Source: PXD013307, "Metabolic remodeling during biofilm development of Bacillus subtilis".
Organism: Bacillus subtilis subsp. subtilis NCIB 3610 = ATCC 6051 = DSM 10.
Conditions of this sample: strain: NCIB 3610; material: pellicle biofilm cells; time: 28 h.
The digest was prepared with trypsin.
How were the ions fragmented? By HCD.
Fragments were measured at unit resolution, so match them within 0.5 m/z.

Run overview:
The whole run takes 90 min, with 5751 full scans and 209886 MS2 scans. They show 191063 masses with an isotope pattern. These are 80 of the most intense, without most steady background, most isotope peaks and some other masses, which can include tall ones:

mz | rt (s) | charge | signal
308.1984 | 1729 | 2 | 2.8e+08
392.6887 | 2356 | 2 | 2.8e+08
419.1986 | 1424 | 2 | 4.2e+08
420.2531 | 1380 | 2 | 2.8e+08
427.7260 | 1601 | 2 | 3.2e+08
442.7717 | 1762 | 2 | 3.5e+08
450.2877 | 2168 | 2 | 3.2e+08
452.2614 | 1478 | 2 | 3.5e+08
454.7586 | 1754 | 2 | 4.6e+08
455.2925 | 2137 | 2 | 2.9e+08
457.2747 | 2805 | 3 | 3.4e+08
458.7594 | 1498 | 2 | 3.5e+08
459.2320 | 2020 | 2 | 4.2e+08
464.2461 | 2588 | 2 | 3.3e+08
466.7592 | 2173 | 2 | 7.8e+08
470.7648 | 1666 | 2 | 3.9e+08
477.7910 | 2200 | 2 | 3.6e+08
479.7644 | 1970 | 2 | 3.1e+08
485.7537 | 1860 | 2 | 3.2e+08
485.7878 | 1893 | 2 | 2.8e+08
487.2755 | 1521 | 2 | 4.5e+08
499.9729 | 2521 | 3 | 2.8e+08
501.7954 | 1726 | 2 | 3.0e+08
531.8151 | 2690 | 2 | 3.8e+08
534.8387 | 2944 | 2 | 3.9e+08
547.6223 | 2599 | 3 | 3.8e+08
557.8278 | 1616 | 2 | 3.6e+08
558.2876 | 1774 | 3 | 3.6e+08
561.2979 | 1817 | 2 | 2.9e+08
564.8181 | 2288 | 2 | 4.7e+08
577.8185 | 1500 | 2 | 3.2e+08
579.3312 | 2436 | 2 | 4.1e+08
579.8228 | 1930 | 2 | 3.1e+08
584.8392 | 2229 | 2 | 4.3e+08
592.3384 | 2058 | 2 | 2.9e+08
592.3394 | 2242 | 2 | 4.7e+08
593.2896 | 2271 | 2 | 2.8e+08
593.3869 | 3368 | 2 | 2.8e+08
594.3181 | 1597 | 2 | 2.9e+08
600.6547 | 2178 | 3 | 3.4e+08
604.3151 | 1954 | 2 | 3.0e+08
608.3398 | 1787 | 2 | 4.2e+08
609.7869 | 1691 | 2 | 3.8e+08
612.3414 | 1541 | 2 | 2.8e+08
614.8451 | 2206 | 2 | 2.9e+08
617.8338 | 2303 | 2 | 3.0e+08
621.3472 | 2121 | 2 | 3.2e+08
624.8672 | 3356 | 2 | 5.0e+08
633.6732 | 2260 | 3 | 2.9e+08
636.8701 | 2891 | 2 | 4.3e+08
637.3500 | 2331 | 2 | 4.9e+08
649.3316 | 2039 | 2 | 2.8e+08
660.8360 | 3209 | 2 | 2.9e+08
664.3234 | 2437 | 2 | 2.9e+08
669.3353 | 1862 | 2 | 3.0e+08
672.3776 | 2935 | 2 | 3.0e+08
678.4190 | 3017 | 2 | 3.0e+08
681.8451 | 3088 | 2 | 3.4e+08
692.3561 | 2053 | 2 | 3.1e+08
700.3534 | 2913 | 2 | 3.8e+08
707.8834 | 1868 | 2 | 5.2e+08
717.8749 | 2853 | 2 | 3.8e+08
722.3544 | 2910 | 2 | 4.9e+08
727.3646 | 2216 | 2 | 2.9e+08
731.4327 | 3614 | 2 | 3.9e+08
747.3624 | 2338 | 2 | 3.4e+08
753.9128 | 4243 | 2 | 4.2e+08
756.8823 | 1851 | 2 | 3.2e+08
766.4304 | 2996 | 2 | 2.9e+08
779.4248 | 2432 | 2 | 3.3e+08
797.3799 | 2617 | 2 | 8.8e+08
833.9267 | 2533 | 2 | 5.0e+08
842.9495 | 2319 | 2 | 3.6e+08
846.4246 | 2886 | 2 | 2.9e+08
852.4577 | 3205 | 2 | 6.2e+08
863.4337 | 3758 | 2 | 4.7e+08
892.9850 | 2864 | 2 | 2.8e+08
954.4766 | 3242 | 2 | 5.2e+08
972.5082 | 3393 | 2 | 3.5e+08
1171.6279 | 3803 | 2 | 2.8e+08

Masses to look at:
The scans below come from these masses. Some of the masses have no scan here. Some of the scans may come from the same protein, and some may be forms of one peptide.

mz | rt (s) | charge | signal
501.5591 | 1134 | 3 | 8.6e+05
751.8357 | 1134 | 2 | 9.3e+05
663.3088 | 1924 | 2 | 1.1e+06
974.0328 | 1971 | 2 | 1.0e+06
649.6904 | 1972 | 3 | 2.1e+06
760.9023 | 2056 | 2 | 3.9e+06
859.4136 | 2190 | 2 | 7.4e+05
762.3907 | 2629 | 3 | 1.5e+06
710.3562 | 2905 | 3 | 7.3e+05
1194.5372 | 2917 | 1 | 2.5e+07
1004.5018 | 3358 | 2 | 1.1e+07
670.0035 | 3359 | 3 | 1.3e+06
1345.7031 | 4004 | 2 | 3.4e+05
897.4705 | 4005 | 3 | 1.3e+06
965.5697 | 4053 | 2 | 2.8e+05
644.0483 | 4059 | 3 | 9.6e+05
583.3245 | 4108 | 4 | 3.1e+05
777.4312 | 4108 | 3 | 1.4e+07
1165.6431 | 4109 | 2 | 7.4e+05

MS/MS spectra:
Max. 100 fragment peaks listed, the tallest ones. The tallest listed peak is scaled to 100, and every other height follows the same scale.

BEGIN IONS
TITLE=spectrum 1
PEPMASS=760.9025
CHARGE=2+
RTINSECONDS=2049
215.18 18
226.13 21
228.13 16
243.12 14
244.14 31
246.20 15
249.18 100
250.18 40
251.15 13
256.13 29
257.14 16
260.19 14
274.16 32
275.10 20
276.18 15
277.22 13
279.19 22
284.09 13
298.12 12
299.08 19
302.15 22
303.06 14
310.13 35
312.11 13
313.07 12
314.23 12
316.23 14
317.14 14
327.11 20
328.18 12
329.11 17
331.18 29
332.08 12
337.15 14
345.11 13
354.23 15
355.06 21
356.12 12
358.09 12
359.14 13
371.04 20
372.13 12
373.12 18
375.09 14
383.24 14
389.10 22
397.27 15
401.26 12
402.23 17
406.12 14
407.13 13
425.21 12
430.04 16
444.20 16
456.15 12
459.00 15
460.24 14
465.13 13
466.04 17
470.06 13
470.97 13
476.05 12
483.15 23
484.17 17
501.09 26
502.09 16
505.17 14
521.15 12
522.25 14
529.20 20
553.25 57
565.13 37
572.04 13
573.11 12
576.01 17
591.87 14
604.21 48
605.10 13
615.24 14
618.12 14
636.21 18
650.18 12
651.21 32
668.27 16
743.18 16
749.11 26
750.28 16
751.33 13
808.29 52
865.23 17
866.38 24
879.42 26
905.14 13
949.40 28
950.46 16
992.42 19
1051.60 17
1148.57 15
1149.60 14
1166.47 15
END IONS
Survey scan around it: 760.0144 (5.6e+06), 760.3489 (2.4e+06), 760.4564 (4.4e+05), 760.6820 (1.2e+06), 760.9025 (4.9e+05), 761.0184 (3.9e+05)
Best match: GDTVGVIAPASPPDPK (confident)
Explained peaks:
y(5)	553.25
y(8)	808.29
b(3)	274.16
y(2)	244.14
b(3)-H2O	256.13
y(9)	879.42
b(4)-H2O	355.06
y(2)-H2O	226.13
b(6)	529.20
y(10)	992.42
b(4)	373.12
y(12)	1148.57
y(12) M+1	1149.60
a(4)	345.11
y(3)	359.14
y(4)	456.15

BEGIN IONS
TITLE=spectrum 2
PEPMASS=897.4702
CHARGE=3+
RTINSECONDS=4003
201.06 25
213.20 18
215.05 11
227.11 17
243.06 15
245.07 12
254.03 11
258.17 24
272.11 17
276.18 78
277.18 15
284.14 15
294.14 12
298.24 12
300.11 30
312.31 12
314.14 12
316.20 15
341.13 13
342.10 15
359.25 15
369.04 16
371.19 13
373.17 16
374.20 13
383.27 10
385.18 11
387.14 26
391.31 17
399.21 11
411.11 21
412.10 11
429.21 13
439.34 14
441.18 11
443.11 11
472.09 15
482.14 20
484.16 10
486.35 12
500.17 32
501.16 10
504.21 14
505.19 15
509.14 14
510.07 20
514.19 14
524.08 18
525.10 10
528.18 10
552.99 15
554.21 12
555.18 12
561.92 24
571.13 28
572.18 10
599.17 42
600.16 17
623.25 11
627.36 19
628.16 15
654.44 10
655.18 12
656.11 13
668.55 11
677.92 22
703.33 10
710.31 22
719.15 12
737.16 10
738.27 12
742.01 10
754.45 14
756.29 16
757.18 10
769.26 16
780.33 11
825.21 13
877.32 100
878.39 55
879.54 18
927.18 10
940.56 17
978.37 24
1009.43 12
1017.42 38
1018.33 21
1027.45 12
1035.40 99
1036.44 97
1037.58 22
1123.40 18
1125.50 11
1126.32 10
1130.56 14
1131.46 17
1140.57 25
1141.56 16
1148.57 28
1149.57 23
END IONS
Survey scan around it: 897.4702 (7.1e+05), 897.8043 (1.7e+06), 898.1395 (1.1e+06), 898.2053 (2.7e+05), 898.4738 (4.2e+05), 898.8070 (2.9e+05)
Best match: AEGELVGGNLSLLTSTLGTPFEIDTR (confident)
Explained peaks:
y(7)	877.32
y(9)	1035.40
y(2)	276.18
y(7) M+1	878.39
b(6)	599.17
b(5)	500.17
y(10)	1148.57
b(4)	387.14
b(2)	201.06
b(12)	1140.57
b(3) or y(2)-H2O	258.17
y(8)	978.37
y(10) M+1	1149.57
b(14)^2	677.92
b(13)^2	627.36
b(6) M+1	600.16
b(12) M+1	1141.56
y(3)-H2O	373.17
y(4)	504.21
y(10)-H2O	1130.56
b(11)	1027.45
y(6)	780.33
b(5) M+1	501.16

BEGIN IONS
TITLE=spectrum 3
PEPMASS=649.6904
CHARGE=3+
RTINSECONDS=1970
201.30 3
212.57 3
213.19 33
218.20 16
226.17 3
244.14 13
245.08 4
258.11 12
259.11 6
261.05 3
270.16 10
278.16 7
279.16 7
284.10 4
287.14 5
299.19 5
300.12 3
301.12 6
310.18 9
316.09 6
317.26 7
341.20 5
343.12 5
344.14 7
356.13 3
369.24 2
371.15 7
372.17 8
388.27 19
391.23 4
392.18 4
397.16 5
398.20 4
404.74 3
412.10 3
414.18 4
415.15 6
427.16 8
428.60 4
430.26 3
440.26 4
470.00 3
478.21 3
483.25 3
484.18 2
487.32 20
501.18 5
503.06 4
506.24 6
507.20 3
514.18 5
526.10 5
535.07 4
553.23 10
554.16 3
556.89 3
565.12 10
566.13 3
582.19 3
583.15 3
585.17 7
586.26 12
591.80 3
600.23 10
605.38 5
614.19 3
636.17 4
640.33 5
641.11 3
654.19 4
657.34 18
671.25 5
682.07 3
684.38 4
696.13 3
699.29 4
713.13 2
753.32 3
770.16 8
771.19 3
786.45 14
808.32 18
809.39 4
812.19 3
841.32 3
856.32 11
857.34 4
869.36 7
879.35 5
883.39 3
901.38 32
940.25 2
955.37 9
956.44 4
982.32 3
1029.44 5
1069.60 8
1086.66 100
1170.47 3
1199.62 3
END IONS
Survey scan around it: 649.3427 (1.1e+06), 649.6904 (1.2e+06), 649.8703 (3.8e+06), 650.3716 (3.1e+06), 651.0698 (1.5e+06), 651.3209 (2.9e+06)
Relative to scan 1, the neutral mass is about 426.26 Da heavier. Recurring here: scan 1's y(2), y(5), y(8) and y(9). Moved by the same mass: that scan's b(6) to 955.37 (b(10) here).
Best match: ALNKGDTVGVIAPASPPDPK (confident)
Explained peaks:
b(19)^2	901.38
y(8)	808.32
y(2)	244.14
b(9)	856.32
y(5)	553.23
b(10)	955.37
b(4)	427.16
y(6)	640.33
y(9)	879.35
b(9) M+1	857.34
b(10) M+1	956.44
y(8) M+1	809.39
y(5) M+1	554.16
b(10)^2	478.21

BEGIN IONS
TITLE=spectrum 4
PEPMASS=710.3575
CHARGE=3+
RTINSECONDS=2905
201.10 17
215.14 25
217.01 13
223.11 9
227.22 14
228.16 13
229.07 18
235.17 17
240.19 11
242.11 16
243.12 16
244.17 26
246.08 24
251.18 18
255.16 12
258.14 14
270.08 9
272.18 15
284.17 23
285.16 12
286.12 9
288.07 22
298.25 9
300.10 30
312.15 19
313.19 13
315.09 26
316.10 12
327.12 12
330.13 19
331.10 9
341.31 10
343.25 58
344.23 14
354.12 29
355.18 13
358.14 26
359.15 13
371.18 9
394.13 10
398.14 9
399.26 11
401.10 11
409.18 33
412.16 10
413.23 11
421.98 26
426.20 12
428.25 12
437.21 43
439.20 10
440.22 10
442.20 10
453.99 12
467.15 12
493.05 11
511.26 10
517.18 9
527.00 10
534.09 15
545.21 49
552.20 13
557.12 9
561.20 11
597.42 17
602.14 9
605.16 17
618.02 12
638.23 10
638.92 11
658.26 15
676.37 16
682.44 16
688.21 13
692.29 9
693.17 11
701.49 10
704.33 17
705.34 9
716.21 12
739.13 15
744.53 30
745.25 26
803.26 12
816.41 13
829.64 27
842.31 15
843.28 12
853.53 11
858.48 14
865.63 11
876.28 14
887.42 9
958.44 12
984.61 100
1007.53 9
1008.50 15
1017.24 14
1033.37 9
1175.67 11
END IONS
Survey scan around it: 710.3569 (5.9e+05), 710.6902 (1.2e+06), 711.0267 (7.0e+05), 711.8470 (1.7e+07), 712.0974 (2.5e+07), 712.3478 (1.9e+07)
Best match: LTDAAGILVC[Carbamidomethyl]DFHNC[Carbamidomethyl]VPVK (confident)
Explained peaks:
y(3)	343.25
y(12)^2	744.53
y(14)^2	829.64
b(2)	215.14
y(2)	246.08
b(3)	330.13
b(3)-H2O	312.15
y(18)^2	1008.50
y(6)	716.21
b(4)	401.10
y(7)	853.53
y(10)^2	638.23
b(6)-H2O	511.26
y(4)	442.20
y(5)	602.14

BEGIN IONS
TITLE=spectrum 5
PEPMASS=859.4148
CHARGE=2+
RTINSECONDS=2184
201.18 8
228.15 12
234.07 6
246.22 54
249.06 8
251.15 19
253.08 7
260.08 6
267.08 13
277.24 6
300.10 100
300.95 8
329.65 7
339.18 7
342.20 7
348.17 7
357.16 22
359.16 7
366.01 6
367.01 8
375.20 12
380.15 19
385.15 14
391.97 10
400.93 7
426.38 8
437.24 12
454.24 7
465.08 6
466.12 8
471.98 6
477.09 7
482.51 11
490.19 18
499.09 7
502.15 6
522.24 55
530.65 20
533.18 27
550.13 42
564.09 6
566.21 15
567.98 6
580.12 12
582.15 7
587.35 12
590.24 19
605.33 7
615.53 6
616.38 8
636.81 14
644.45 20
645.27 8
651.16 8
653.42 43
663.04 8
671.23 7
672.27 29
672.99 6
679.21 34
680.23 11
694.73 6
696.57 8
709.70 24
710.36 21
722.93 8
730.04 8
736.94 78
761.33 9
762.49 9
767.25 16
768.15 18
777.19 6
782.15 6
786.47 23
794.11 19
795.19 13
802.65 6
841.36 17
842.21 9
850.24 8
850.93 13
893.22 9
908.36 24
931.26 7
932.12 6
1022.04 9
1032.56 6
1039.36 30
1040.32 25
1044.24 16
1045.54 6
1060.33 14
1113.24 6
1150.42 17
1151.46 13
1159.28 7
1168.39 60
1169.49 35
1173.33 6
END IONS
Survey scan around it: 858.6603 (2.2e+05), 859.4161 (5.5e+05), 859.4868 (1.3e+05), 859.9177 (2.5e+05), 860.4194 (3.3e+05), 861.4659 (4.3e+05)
Best match: LADLHEMFRDDEVK (confident)
Explained peaks:
b(3)	300.10
b(12)^2	736.94
y(9)	1168.39
a(5)	522.24
y(2)	246.22
y(10)^2	653.42
b(5)	550.13
y(9) M+1	1169.49
b(6)	679.21
y(8)	1039.36
y(11)^2	709.70
y(7)	908.36
y(4)	490.19
y(9)-H2O	1150.42
y(12)^2	767.25
a(4)	385.15
y(9)-H2O M+1	1151.46
y(3)	375.20
y(2)-H2O	228.15
b(6) M+1	680.23
y(6)	761.33
a(6)	651.16

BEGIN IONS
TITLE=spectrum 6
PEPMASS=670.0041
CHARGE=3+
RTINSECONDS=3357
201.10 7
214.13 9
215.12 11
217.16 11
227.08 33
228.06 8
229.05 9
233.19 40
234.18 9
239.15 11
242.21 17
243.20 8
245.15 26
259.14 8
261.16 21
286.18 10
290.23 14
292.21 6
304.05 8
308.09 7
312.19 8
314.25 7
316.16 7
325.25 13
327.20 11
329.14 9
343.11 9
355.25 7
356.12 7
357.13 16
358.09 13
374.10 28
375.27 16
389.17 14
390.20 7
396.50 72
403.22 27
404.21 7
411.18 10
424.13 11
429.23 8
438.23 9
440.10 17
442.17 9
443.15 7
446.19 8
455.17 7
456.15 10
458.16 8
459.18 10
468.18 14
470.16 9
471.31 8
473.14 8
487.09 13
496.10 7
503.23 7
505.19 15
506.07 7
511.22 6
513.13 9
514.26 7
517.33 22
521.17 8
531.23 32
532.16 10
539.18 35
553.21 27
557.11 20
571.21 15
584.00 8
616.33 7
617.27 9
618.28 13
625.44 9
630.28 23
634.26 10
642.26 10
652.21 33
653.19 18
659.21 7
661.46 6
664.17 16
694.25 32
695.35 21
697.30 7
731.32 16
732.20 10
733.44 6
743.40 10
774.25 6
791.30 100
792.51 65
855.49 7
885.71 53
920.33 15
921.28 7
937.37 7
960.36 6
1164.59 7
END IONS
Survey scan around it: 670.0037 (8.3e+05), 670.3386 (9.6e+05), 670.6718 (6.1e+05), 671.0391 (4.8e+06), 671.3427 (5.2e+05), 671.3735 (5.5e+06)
Best match: LLFIEDIDEEPYQIDR (confident)
Explained peaks:
y(6)	791.30
b(2)	227.08
y(4)	531.23
y(5)	694.25
b(3)	374.10
y(3)	403.22
p-H2O^3	664.17
b(6)	731.32
y(7)	920.33
y(4) M+1	532.16
b(3)-H2O	356.12
b(5)	616.33
y(7) M+1	921.28
y(3) M+1	404.21
y(6)-NH3	774.25

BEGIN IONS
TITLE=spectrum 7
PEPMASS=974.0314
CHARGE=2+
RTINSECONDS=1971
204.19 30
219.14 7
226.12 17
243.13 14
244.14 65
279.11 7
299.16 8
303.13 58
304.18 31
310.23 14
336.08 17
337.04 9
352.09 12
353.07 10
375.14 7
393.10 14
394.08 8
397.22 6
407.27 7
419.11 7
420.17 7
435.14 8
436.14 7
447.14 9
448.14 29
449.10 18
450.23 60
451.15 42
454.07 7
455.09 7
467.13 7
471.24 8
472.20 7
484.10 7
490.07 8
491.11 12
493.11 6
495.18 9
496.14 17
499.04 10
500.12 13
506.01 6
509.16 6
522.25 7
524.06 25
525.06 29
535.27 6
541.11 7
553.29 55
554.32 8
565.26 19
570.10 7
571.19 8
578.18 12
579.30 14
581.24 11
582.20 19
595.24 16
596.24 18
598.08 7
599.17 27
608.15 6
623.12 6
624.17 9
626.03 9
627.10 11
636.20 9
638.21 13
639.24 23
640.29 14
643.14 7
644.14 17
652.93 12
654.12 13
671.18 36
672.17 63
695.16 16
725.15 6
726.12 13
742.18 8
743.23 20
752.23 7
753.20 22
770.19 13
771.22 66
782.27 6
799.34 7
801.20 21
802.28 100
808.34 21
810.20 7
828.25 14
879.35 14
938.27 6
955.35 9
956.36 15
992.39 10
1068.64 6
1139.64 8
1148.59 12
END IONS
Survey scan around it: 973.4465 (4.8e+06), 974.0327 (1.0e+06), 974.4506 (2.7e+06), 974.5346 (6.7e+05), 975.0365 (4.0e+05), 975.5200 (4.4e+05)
The same neutral mass as scan 3, at another charge and at about the same time. The peaks in common include that scan's b(10), y(2), y(5), y(8) and y(9).
Best match: ALNKGDTVGVIAPASPPDPK (confident)
Explained peaks:
y(2)	244.14
y(5)	553.29
b(6)	599.17
y(8)	808.34
b(6)-NH3	582.20
y(2)-H2O	226.12
y(9)	879.35
y(12)	1148.59
b(6)-H2O	581.24
y(10)	992.39
b(10)	955.35
a(6)	571.19
y(5) M+1	554.32
b(3)	299.16
b(12)	1139.64
b(8)	799.34
b(5)-NH3	467.13
b(5)	484.10
y(5)-H2O	535.27
b(11)	1068.64
b(8)-NH3	782.27

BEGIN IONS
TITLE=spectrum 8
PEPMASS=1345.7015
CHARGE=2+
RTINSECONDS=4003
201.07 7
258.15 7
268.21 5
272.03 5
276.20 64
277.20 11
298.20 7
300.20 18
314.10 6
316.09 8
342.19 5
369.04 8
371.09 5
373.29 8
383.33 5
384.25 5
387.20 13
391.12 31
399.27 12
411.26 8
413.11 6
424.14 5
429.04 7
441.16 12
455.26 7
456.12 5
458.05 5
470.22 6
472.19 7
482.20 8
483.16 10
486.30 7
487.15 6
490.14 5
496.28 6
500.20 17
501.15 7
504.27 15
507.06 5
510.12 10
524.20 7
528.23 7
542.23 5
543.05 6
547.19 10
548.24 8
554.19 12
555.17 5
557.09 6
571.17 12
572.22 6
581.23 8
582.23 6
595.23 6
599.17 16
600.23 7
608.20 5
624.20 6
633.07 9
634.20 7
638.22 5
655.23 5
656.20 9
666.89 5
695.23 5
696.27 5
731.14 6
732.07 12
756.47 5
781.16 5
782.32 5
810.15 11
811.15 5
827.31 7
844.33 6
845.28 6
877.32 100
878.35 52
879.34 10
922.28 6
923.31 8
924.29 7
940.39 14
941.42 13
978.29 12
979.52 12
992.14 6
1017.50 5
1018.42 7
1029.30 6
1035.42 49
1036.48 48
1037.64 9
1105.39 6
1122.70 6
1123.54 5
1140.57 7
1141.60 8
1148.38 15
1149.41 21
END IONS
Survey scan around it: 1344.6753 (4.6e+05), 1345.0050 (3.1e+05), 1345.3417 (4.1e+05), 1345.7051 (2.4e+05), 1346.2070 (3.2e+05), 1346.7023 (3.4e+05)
The same neutral mass as scan 2, in a different charge state and at about the same time. The peaks in common include scan 2's b(6), b(12), y(2), y(4), y(7), y(8), y(9) and y(10).
Best match: AEGELVGGNLSLLTSTLGTPFEIDTR (confident)
Explained peaks:
y(7)	877.32
y(2)	276.20
y(7) M+1	878.35
y(9)	1035.42
y(3)	391.12
b(5)	500.20
b(6)	599.17
y(10)	1148.38
y(4)	504.27
b(10)	940.39
b(4)	387.20
y(8)	978.29
a(6)	571.17
b(9)-NH3	810.15
y(5)	633.07
b(7)	656.20
b(4)-H2O	369.04
b(5)-H2O	482.20
b(10)-NH3	923.31
b(6)-H2O	581.23
a(5)	472.19
b(5) M+1	501.15
b(12)	1140.57
b(9)	827.31
b(2)	201.07
b(6) M+1	600.23
b(9)-NH3 M+1	811.15
b(7)-H2O	638.22
b(8)-H2O	695.23
y(9)-H2O	1017.50

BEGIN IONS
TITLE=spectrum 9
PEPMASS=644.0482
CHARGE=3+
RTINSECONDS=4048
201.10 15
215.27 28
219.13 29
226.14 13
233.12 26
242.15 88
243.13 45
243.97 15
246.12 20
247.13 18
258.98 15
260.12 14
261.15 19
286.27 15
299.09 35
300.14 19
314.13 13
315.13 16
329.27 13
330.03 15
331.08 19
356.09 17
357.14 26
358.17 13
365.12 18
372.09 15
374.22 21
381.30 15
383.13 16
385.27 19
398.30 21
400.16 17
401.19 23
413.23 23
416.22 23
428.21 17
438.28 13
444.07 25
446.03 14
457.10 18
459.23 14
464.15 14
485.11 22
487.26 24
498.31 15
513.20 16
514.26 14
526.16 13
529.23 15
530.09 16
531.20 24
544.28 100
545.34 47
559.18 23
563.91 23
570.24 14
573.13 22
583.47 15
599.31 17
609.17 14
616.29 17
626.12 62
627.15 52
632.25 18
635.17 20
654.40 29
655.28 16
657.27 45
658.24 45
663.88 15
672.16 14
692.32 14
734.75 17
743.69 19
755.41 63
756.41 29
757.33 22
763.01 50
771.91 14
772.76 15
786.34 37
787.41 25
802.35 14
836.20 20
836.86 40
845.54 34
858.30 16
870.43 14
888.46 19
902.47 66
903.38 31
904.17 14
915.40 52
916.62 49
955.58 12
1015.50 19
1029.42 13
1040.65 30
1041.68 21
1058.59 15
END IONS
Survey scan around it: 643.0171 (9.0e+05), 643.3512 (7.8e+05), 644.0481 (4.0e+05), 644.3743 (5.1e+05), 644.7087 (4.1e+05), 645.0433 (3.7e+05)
Best match: KLDTALLFLEELGLQVK (confident)
Explained peaks:
y(5)	544.28
b(2)	242.15
b(8)	902.47
b(7)	755.41
y(8)	915.40
y(5) M+1	545.34
y(6)	657.27
y(7)	786.34
b(8) M+1	903.38
b(7) M+1	756.41
b(3)	357.14
y(4)	487.26
y(3)	374.22
y(2)	246.12
b(9)	1015.50
b(5)	529.23

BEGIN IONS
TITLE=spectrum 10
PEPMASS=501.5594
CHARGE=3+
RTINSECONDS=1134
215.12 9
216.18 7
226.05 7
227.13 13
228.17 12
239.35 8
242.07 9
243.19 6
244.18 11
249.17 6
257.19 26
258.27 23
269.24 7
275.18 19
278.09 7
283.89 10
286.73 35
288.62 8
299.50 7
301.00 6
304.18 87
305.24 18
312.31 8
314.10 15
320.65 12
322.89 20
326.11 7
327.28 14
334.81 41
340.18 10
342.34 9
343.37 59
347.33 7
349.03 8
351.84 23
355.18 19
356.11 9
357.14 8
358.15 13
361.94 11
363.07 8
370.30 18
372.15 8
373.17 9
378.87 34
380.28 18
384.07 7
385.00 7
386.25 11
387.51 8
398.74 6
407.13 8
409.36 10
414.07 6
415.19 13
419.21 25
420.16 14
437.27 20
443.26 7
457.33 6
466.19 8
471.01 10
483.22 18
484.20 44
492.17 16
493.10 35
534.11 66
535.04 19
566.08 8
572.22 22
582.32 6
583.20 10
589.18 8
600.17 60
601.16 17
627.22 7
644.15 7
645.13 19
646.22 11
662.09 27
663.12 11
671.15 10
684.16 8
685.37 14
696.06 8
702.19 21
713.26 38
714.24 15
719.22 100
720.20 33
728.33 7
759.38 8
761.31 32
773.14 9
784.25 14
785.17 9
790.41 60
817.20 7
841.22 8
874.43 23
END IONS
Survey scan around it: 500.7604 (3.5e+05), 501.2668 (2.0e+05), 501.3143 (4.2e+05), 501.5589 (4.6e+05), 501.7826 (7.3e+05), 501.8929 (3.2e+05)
Best match: NQHGYLAGQDDER (confident)
Explained peaks:
y(6)	719.22
y(2)	304.18
y(4)	534.11
b(5) or b(11)^2	600.17
y(7)	790.41
b(6)	713.26
y(6) M+1	720.20
y(5)	662.09
y(3)	419.21
b(4)	437.27
y(4) M+1	535.04
b(6) M+1	714.24
b(7)	784.25
y(5) M+1	663.12
b(5)-NH3	583.20
a(2)	215.12
b(7) M+1	785.17
b(8)	841.22
b(2)-NH3	226.05
y(5)-H2O	644.15

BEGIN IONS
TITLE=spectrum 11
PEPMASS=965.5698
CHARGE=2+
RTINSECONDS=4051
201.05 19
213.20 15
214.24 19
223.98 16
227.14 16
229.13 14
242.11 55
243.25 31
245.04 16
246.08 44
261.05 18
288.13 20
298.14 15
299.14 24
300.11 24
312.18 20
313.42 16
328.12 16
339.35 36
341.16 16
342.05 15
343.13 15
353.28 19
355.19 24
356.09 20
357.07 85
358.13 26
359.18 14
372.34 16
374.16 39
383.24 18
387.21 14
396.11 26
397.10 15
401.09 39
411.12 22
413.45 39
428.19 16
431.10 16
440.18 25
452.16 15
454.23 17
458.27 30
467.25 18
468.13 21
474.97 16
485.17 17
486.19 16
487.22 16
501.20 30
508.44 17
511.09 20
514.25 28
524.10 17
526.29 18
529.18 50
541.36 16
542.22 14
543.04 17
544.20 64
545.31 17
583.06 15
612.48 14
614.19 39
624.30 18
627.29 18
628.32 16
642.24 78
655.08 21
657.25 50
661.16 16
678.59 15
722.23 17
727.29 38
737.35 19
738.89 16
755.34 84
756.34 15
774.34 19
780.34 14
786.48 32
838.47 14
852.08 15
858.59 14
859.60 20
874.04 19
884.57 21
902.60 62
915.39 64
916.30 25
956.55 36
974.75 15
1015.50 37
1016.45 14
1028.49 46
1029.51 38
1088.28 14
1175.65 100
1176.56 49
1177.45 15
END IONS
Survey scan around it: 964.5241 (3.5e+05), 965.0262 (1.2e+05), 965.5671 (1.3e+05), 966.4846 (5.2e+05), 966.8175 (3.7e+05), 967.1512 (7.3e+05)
Same neutral mass as scan 9, at another charge and at about the same time. Shared peaks include that scan's b(9), y(2), y(3), y(4), y(5), y(6), y(7) and y(8).
Best match: KLDTALLFLEELGLQVK (confident)
Explained peaks:
y(10)	1175.65
b(3)	357.07
b(7)	755.34
b(6)	642.24
y(8)	915.39
y(5)	544.20
b(2)	242.11
b(5)	529.18
y(6)	657.25
y(10) M+1	1176.56
y(9)	1028.49
y(2)	246.08
y(3)	374.16
y(9) M+1	1029.51
b(9)	1015.50
p-H2O^2	956.55
y(7)	786.48
a(5)	501.20
y(8)^2 or b(4)	458.27
b(3) M+1	358.13
y(8) M+1	916.30
b(4)-H2O	440.18
b(5)-H2O	511.09
b(7)-H2O	737.35
b(6)-H2O	624.30
y(5) M+1	545.31
y(4)	487.22
b(2)-H2O	223.98
b(7) M+1	756.34
b(9) M+1	1016.45

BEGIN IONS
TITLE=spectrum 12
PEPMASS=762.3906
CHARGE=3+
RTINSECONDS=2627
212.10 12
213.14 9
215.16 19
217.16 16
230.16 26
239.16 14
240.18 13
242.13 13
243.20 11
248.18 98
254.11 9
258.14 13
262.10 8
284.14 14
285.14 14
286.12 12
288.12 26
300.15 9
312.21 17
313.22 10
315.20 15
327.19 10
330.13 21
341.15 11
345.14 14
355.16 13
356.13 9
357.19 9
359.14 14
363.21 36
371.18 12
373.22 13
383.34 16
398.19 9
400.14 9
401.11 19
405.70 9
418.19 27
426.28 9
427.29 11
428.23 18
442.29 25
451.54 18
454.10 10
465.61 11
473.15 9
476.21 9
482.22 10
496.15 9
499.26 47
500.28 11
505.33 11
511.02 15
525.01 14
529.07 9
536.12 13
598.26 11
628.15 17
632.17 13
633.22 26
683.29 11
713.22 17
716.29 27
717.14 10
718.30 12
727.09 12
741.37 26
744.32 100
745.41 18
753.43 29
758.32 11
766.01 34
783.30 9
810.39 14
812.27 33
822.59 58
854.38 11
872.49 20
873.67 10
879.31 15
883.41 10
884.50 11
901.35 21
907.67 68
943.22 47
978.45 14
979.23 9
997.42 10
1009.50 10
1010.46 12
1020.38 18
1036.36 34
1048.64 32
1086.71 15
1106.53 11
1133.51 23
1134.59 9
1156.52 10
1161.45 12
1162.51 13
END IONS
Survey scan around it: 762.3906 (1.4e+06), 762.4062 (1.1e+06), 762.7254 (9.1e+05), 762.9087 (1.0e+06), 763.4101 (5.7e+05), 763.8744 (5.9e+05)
Relative to scan 4, the neutral mass is about 156.10 Da heavier. The peaks in common include scan 4's b(2), b(3) and b(4). Moved by the same mass, divided by the ion's charge: that scan's y(3) to 499.26 (y(4) here), y(5) to 758.32 (y(6) here), y(6) to 872.49 (y(7) here), y(7) to 1009.50 (y(8) here), y(10)^2 to 716.29 (y(11)^2 here).
Best match: LTDAAGILVC[Carbamidomethyl]DFHNC[Carbamidomethyl]VPVKR (confident)
Explained peaks:
y(15)^2	907.67
y(13)^2	822.59
y(16)^2	943.22
y(4)	499.26
y(18)^2	1036.36
y(12)^2	766.01
y(11)^2	716.29
y(6)-NH3	741.37
b(3)	330.13
y(7)	872.49
b(2)	215.16
b(4)	401.11
y(19)^2	1086.71
y(17)^2	978.45
y(4) M+1	500.28
y(6)	758.32
b(9) or y(7)-H2O	854.38
y(8)	1009.50
y(9)	1156.52
y(7) M+1	873.67

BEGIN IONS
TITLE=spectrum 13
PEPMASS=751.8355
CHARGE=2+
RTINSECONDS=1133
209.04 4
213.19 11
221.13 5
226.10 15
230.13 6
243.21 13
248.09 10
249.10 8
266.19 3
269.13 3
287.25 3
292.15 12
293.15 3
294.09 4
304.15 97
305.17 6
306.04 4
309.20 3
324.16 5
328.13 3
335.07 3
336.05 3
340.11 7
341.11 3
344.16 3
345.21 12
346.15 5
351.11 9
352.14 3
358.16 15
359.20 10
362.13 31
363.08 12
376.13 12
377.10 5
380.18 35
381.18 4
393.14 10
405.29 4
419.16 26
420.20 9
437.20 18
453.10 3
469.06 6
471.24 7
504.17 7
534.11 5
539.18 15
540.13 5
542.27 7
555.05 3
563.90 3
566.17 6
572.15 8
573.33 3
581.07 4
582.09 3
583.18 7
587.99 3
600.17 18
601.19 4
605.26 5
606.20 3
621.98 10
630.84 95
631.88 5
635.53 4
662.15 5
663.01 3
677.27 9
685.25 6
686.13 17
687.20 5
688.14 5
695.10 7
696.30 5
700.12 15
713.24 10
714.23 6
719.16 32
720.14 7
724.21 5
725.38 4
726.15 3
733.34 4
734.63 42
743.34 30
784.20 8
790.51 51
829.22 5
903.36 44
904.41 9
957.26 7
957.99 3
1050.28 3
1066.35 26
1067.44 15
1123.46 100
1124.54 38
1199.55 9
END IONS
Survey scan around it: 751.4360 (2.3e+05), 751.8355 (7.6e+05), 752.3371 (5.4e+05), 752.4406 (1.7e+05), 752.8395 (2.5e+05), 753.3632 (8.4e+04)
The same neutral mass as scan 10, at another charge and at about the same time. Shared peaks include that scan's b(4), b(6), y(2), y(4), y(5), y(6) and y(7).
Best match: NQHGYLAGQDDER (confident)
Explained peaks:
y(10)	1123.46
y(2)	304.15
y(11)^2	630.84
y(7)	790.51
y(8)	903.36
y(10) M+1	1124.54
b(3)	380.18
y(6)	719.16
b(3)-H2O	362.13
y(9) or b(10)-H2O	1066.35
y(3) or b(4)-H2O	419.16
b(4)	437.20
b(5)	600.17
b(2)-NH3	226.10
b(2)	243.21
b(6)	713.24
y(11)-H2O^2	621.98
y(6)-H2O^2	351.11
y(8) M+1	904.41
b(11)	1199.55
a(5)	572.15
y(6) M+1	720.14
b(5)-NH3	583.18
b(6) M+1	714.23
y(5)	662.15
y(4)	534.11
b(3) M+1	381.18
b(5) M+1	601.19
y(5) M+1	663.01

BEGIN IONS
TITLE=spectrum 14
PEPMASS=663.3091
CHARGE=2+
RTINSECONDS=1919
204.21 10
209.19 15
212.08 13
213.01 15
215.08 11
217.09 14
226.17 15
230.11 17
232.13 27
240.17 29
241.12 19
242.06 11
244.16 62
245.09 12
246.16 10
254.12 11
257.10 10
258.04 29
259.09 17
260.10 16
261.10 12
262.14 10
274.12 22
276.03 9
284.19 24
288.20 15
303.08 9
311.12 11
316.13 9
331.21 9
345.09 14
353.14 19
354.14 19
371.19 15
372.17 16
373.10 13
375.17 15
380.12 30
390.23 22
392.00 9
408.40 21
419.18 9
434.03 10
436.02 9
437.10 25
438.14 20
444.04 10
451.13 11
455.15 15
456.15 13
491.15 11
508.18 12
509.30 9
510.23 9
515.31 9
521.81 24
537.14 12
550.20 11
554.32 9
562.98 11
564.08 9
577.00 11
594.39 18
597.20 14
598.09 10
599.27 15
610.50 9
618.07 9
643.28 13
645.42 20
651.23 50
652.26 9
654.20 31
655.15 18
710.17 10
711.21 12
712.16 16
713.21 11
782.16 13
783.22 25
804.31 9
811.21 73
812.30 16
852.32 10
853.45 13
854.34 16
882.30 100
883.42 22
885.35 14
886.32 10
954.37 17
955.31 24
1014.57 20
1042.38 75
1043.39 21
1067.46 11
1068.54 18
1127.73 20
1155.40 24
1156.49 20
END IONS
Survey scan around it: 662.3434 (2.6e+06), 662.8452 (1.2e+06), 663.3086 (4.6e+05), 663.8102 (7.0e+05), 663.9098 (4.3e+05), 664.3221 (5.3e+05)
Best match: AVLC[Carbamidomethyl]AC[Carbamidomethyl]GGFGTGR (confident)
Explained peaks:
y(9)	882.30
y(10)	1042.38
y(8)	811.21
y(7)	651.23
p-H2O^2	654.20
y(2)	232.13
y(11)	1155.40
y(10)^2	521.81
b(3)	284.19
y(9) M+1	883.42
y(4)	390.23
y(10) M+1	1043.39
y(11) M+1	1156.49
y(6)	594.39
y(4)-H2O	372.17
y(8) M+1	812.30
y(5)	537.14
y(2)-NH3	215.08
y(7) M+1	652.26
y(3)-NH3	316.13
b(5)	515.31

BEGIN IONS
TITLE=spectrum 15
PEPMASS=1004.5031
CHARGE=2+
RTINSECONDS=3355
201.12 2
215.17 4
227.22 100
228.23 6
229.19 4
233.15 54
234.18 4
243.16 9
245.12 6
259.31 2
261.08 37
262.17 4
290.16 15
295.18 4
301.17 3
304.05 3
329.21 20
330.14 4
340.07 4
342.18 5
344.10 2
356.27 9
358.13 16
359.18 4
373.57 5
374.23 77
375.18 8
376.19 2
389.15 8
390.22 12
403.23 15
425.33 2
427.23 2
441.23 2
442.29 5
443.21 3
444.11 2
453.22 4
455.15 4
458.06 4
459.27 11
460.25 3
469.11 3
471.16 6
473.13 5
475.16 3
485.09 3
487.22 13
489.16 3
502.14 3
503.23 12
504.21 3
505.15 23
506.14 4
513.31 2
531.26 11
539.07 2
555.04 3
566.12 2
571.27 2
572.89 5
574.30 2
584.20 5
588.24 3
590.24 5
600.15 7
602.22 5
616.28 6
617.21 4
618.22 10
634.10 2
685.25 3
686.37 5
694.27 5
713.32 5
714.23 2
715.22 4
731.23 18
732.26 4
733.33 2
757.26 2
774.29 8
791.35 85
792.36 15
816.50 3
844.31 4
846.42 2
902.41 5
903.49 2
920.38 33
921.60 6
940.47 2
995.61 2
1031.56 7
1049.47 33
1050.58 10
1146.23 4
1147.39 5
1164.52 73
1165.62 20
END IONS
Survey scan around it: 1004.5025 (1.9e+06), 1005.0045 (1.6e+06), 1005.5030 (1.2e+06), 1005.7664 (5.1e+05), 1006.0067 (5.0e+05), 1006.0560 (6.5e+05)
The same neutral mass as scan 6, in a different charge state and at about the same time. Recurring here: scan 6's b(3), b(5), b(6), y(3), y(4), y(5), y(6) and y(7).
Best match: LLFIEDIDEEPYQIDR (confident)
Explained peaks:
b(2)	227.22
y(6)	791.35
b(3)	374.23
y(9)	1164.52
y(7)	920.38
y(8)	1049.47
y(9) M+1	1165.62
b(6)	731.23
y(6) M+1	792.36
y(2)	290.16
y(3)	403.23
b(4)	487.22
a(4)	459.27
y(4)	531.26
y(8) M+1	1050.58
b(3)-H2O	356.27
b(3) M+1	375.18
y(8)-H2O	1031.56
b(5)	616.28
b(6)-H2O	713.32
y(7)-H2O	902.41
y(5)	694.27
b(6) M+1	732.26
a(7)	816.50
y(4)-H2O	513.31
b(6)-H2O M+1	714.23

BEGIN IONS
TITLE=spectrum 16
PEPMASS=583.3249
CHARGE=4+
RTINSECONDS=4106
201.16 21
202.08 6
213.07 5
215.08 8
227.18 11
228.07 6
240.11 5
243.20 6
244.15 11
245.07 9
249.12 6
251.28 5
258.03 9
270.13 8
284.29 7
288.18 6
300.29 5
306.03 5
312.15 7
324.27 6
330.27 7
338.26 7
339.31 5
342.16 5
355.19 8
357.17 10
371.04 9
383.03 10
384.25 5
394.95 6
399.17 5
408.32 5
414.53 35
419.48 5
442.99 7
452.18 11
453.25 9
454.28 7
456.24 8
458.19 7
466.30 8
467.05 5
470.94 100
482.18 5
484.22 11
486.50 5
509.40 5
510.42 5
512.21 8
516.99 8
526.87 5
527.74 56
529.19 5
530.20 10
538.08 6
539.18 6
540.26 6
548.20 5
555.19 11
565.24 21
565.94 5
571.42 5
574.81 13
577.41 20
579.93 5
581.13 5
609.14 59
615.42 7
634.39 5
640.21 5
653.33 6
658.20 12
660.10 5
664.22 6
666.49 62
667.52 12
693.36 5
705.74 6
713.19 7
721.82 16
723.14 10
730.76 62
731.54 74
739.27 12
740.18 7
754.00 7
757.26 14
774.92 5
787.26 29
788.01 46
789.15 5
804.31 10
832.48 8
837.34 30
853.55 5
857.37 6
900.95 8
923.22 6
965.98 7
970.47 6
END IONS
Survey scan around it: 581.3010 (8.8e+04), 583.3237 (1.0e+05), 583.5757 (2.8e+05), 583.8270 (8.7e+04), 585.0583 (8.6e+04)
Best match: SLSLEQVLEDYIISAGRPALR (confident)
Explained peaks:
y(9)^2	470.94
y(12)^2	666.49
y(13)^2	730.76
y(11)^2	609.14
y(10)^2	527.74
y(8)^2	414.53
y(15)^2	837.34
b(2) or b(4)^2	201.16
y(13)-H2O^2	721.82
b(7)	757.26
b(6)	658.20
b(7)-H2O	739.27
b(5)	530.20
b(4)-H2O	383.03
y(4)	456.24
b(7)-H2O M+1	740.18

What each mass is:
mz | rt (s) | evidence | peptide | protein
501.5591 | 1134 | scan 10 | NQHGYLAGQDDER | ykfA
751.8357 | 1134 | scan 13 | NQHGYLAGQDDER | ykfA
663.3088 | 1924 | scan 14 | AVLC[Carbamidomethyl]AC[Carbamidomethyl]GGFGTGR | ykfA
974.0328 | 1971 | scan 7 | ALNKGDTVGVIAPASPPDPK | ykfA
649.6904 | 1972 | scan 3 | ALNKGDTVGVIAPASPPDPK | ykfA
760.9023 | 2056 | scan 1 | GDTVGVIAPASPPDPK | ykfA
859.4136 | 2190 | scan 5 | LADLHEMFRDDEVK | ykfA
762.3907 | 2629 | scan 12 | LTDAAGILVC[Carbamidomethyl]DFHNC[Carbamidomethyl]VPVKR | ykfA
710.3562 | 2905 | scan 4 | LTDAAGILVC[Carbamidomethyl]DFHNC[Carbamidomethyl]VPVK | ykfA
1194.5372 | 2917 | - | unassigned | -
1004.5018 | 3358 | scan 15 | LLFIEDIDEEPYQIDR | ykfA
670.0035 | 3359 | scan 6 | LLFIEDIDEEPYQIDR | ykfA
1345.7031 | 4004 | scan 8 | AEGELVGGNLSLLTSTLGTPFEIDTR | ykfA
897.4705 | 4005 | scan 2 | AEGELVGGNLSLLTSTLGTPFEIDTR | ykfA
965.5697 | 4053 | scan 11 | KLDTALLFLEELGLQVK | ykfA
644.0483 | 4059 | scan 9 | KLDTALLFLEELGLQVK | ykfA
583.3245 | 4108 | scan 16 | SLSLEQVLEDYIISAGRPALR | ykfA
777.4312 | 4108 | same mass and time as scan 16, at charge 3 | SLSLEQVLEDYIISAGRPALR | ykfA
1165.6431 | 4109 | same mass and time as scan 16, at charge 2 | SLSLEQVLEDYIISAGRPALR | ykfA

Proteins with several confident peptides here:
- Scans 1, 2, 3, 4, 5, 6, 7, 8, 9, 10, 11, 12, 13, 14, 15 and 16: 11 peptides of Probable murein peptide carboxypeptidase (ykfA, O34851). These scans cover residues 13-49, 56-95, 182-207, 210-225, 236-255 and 258-278 of its 319 residues.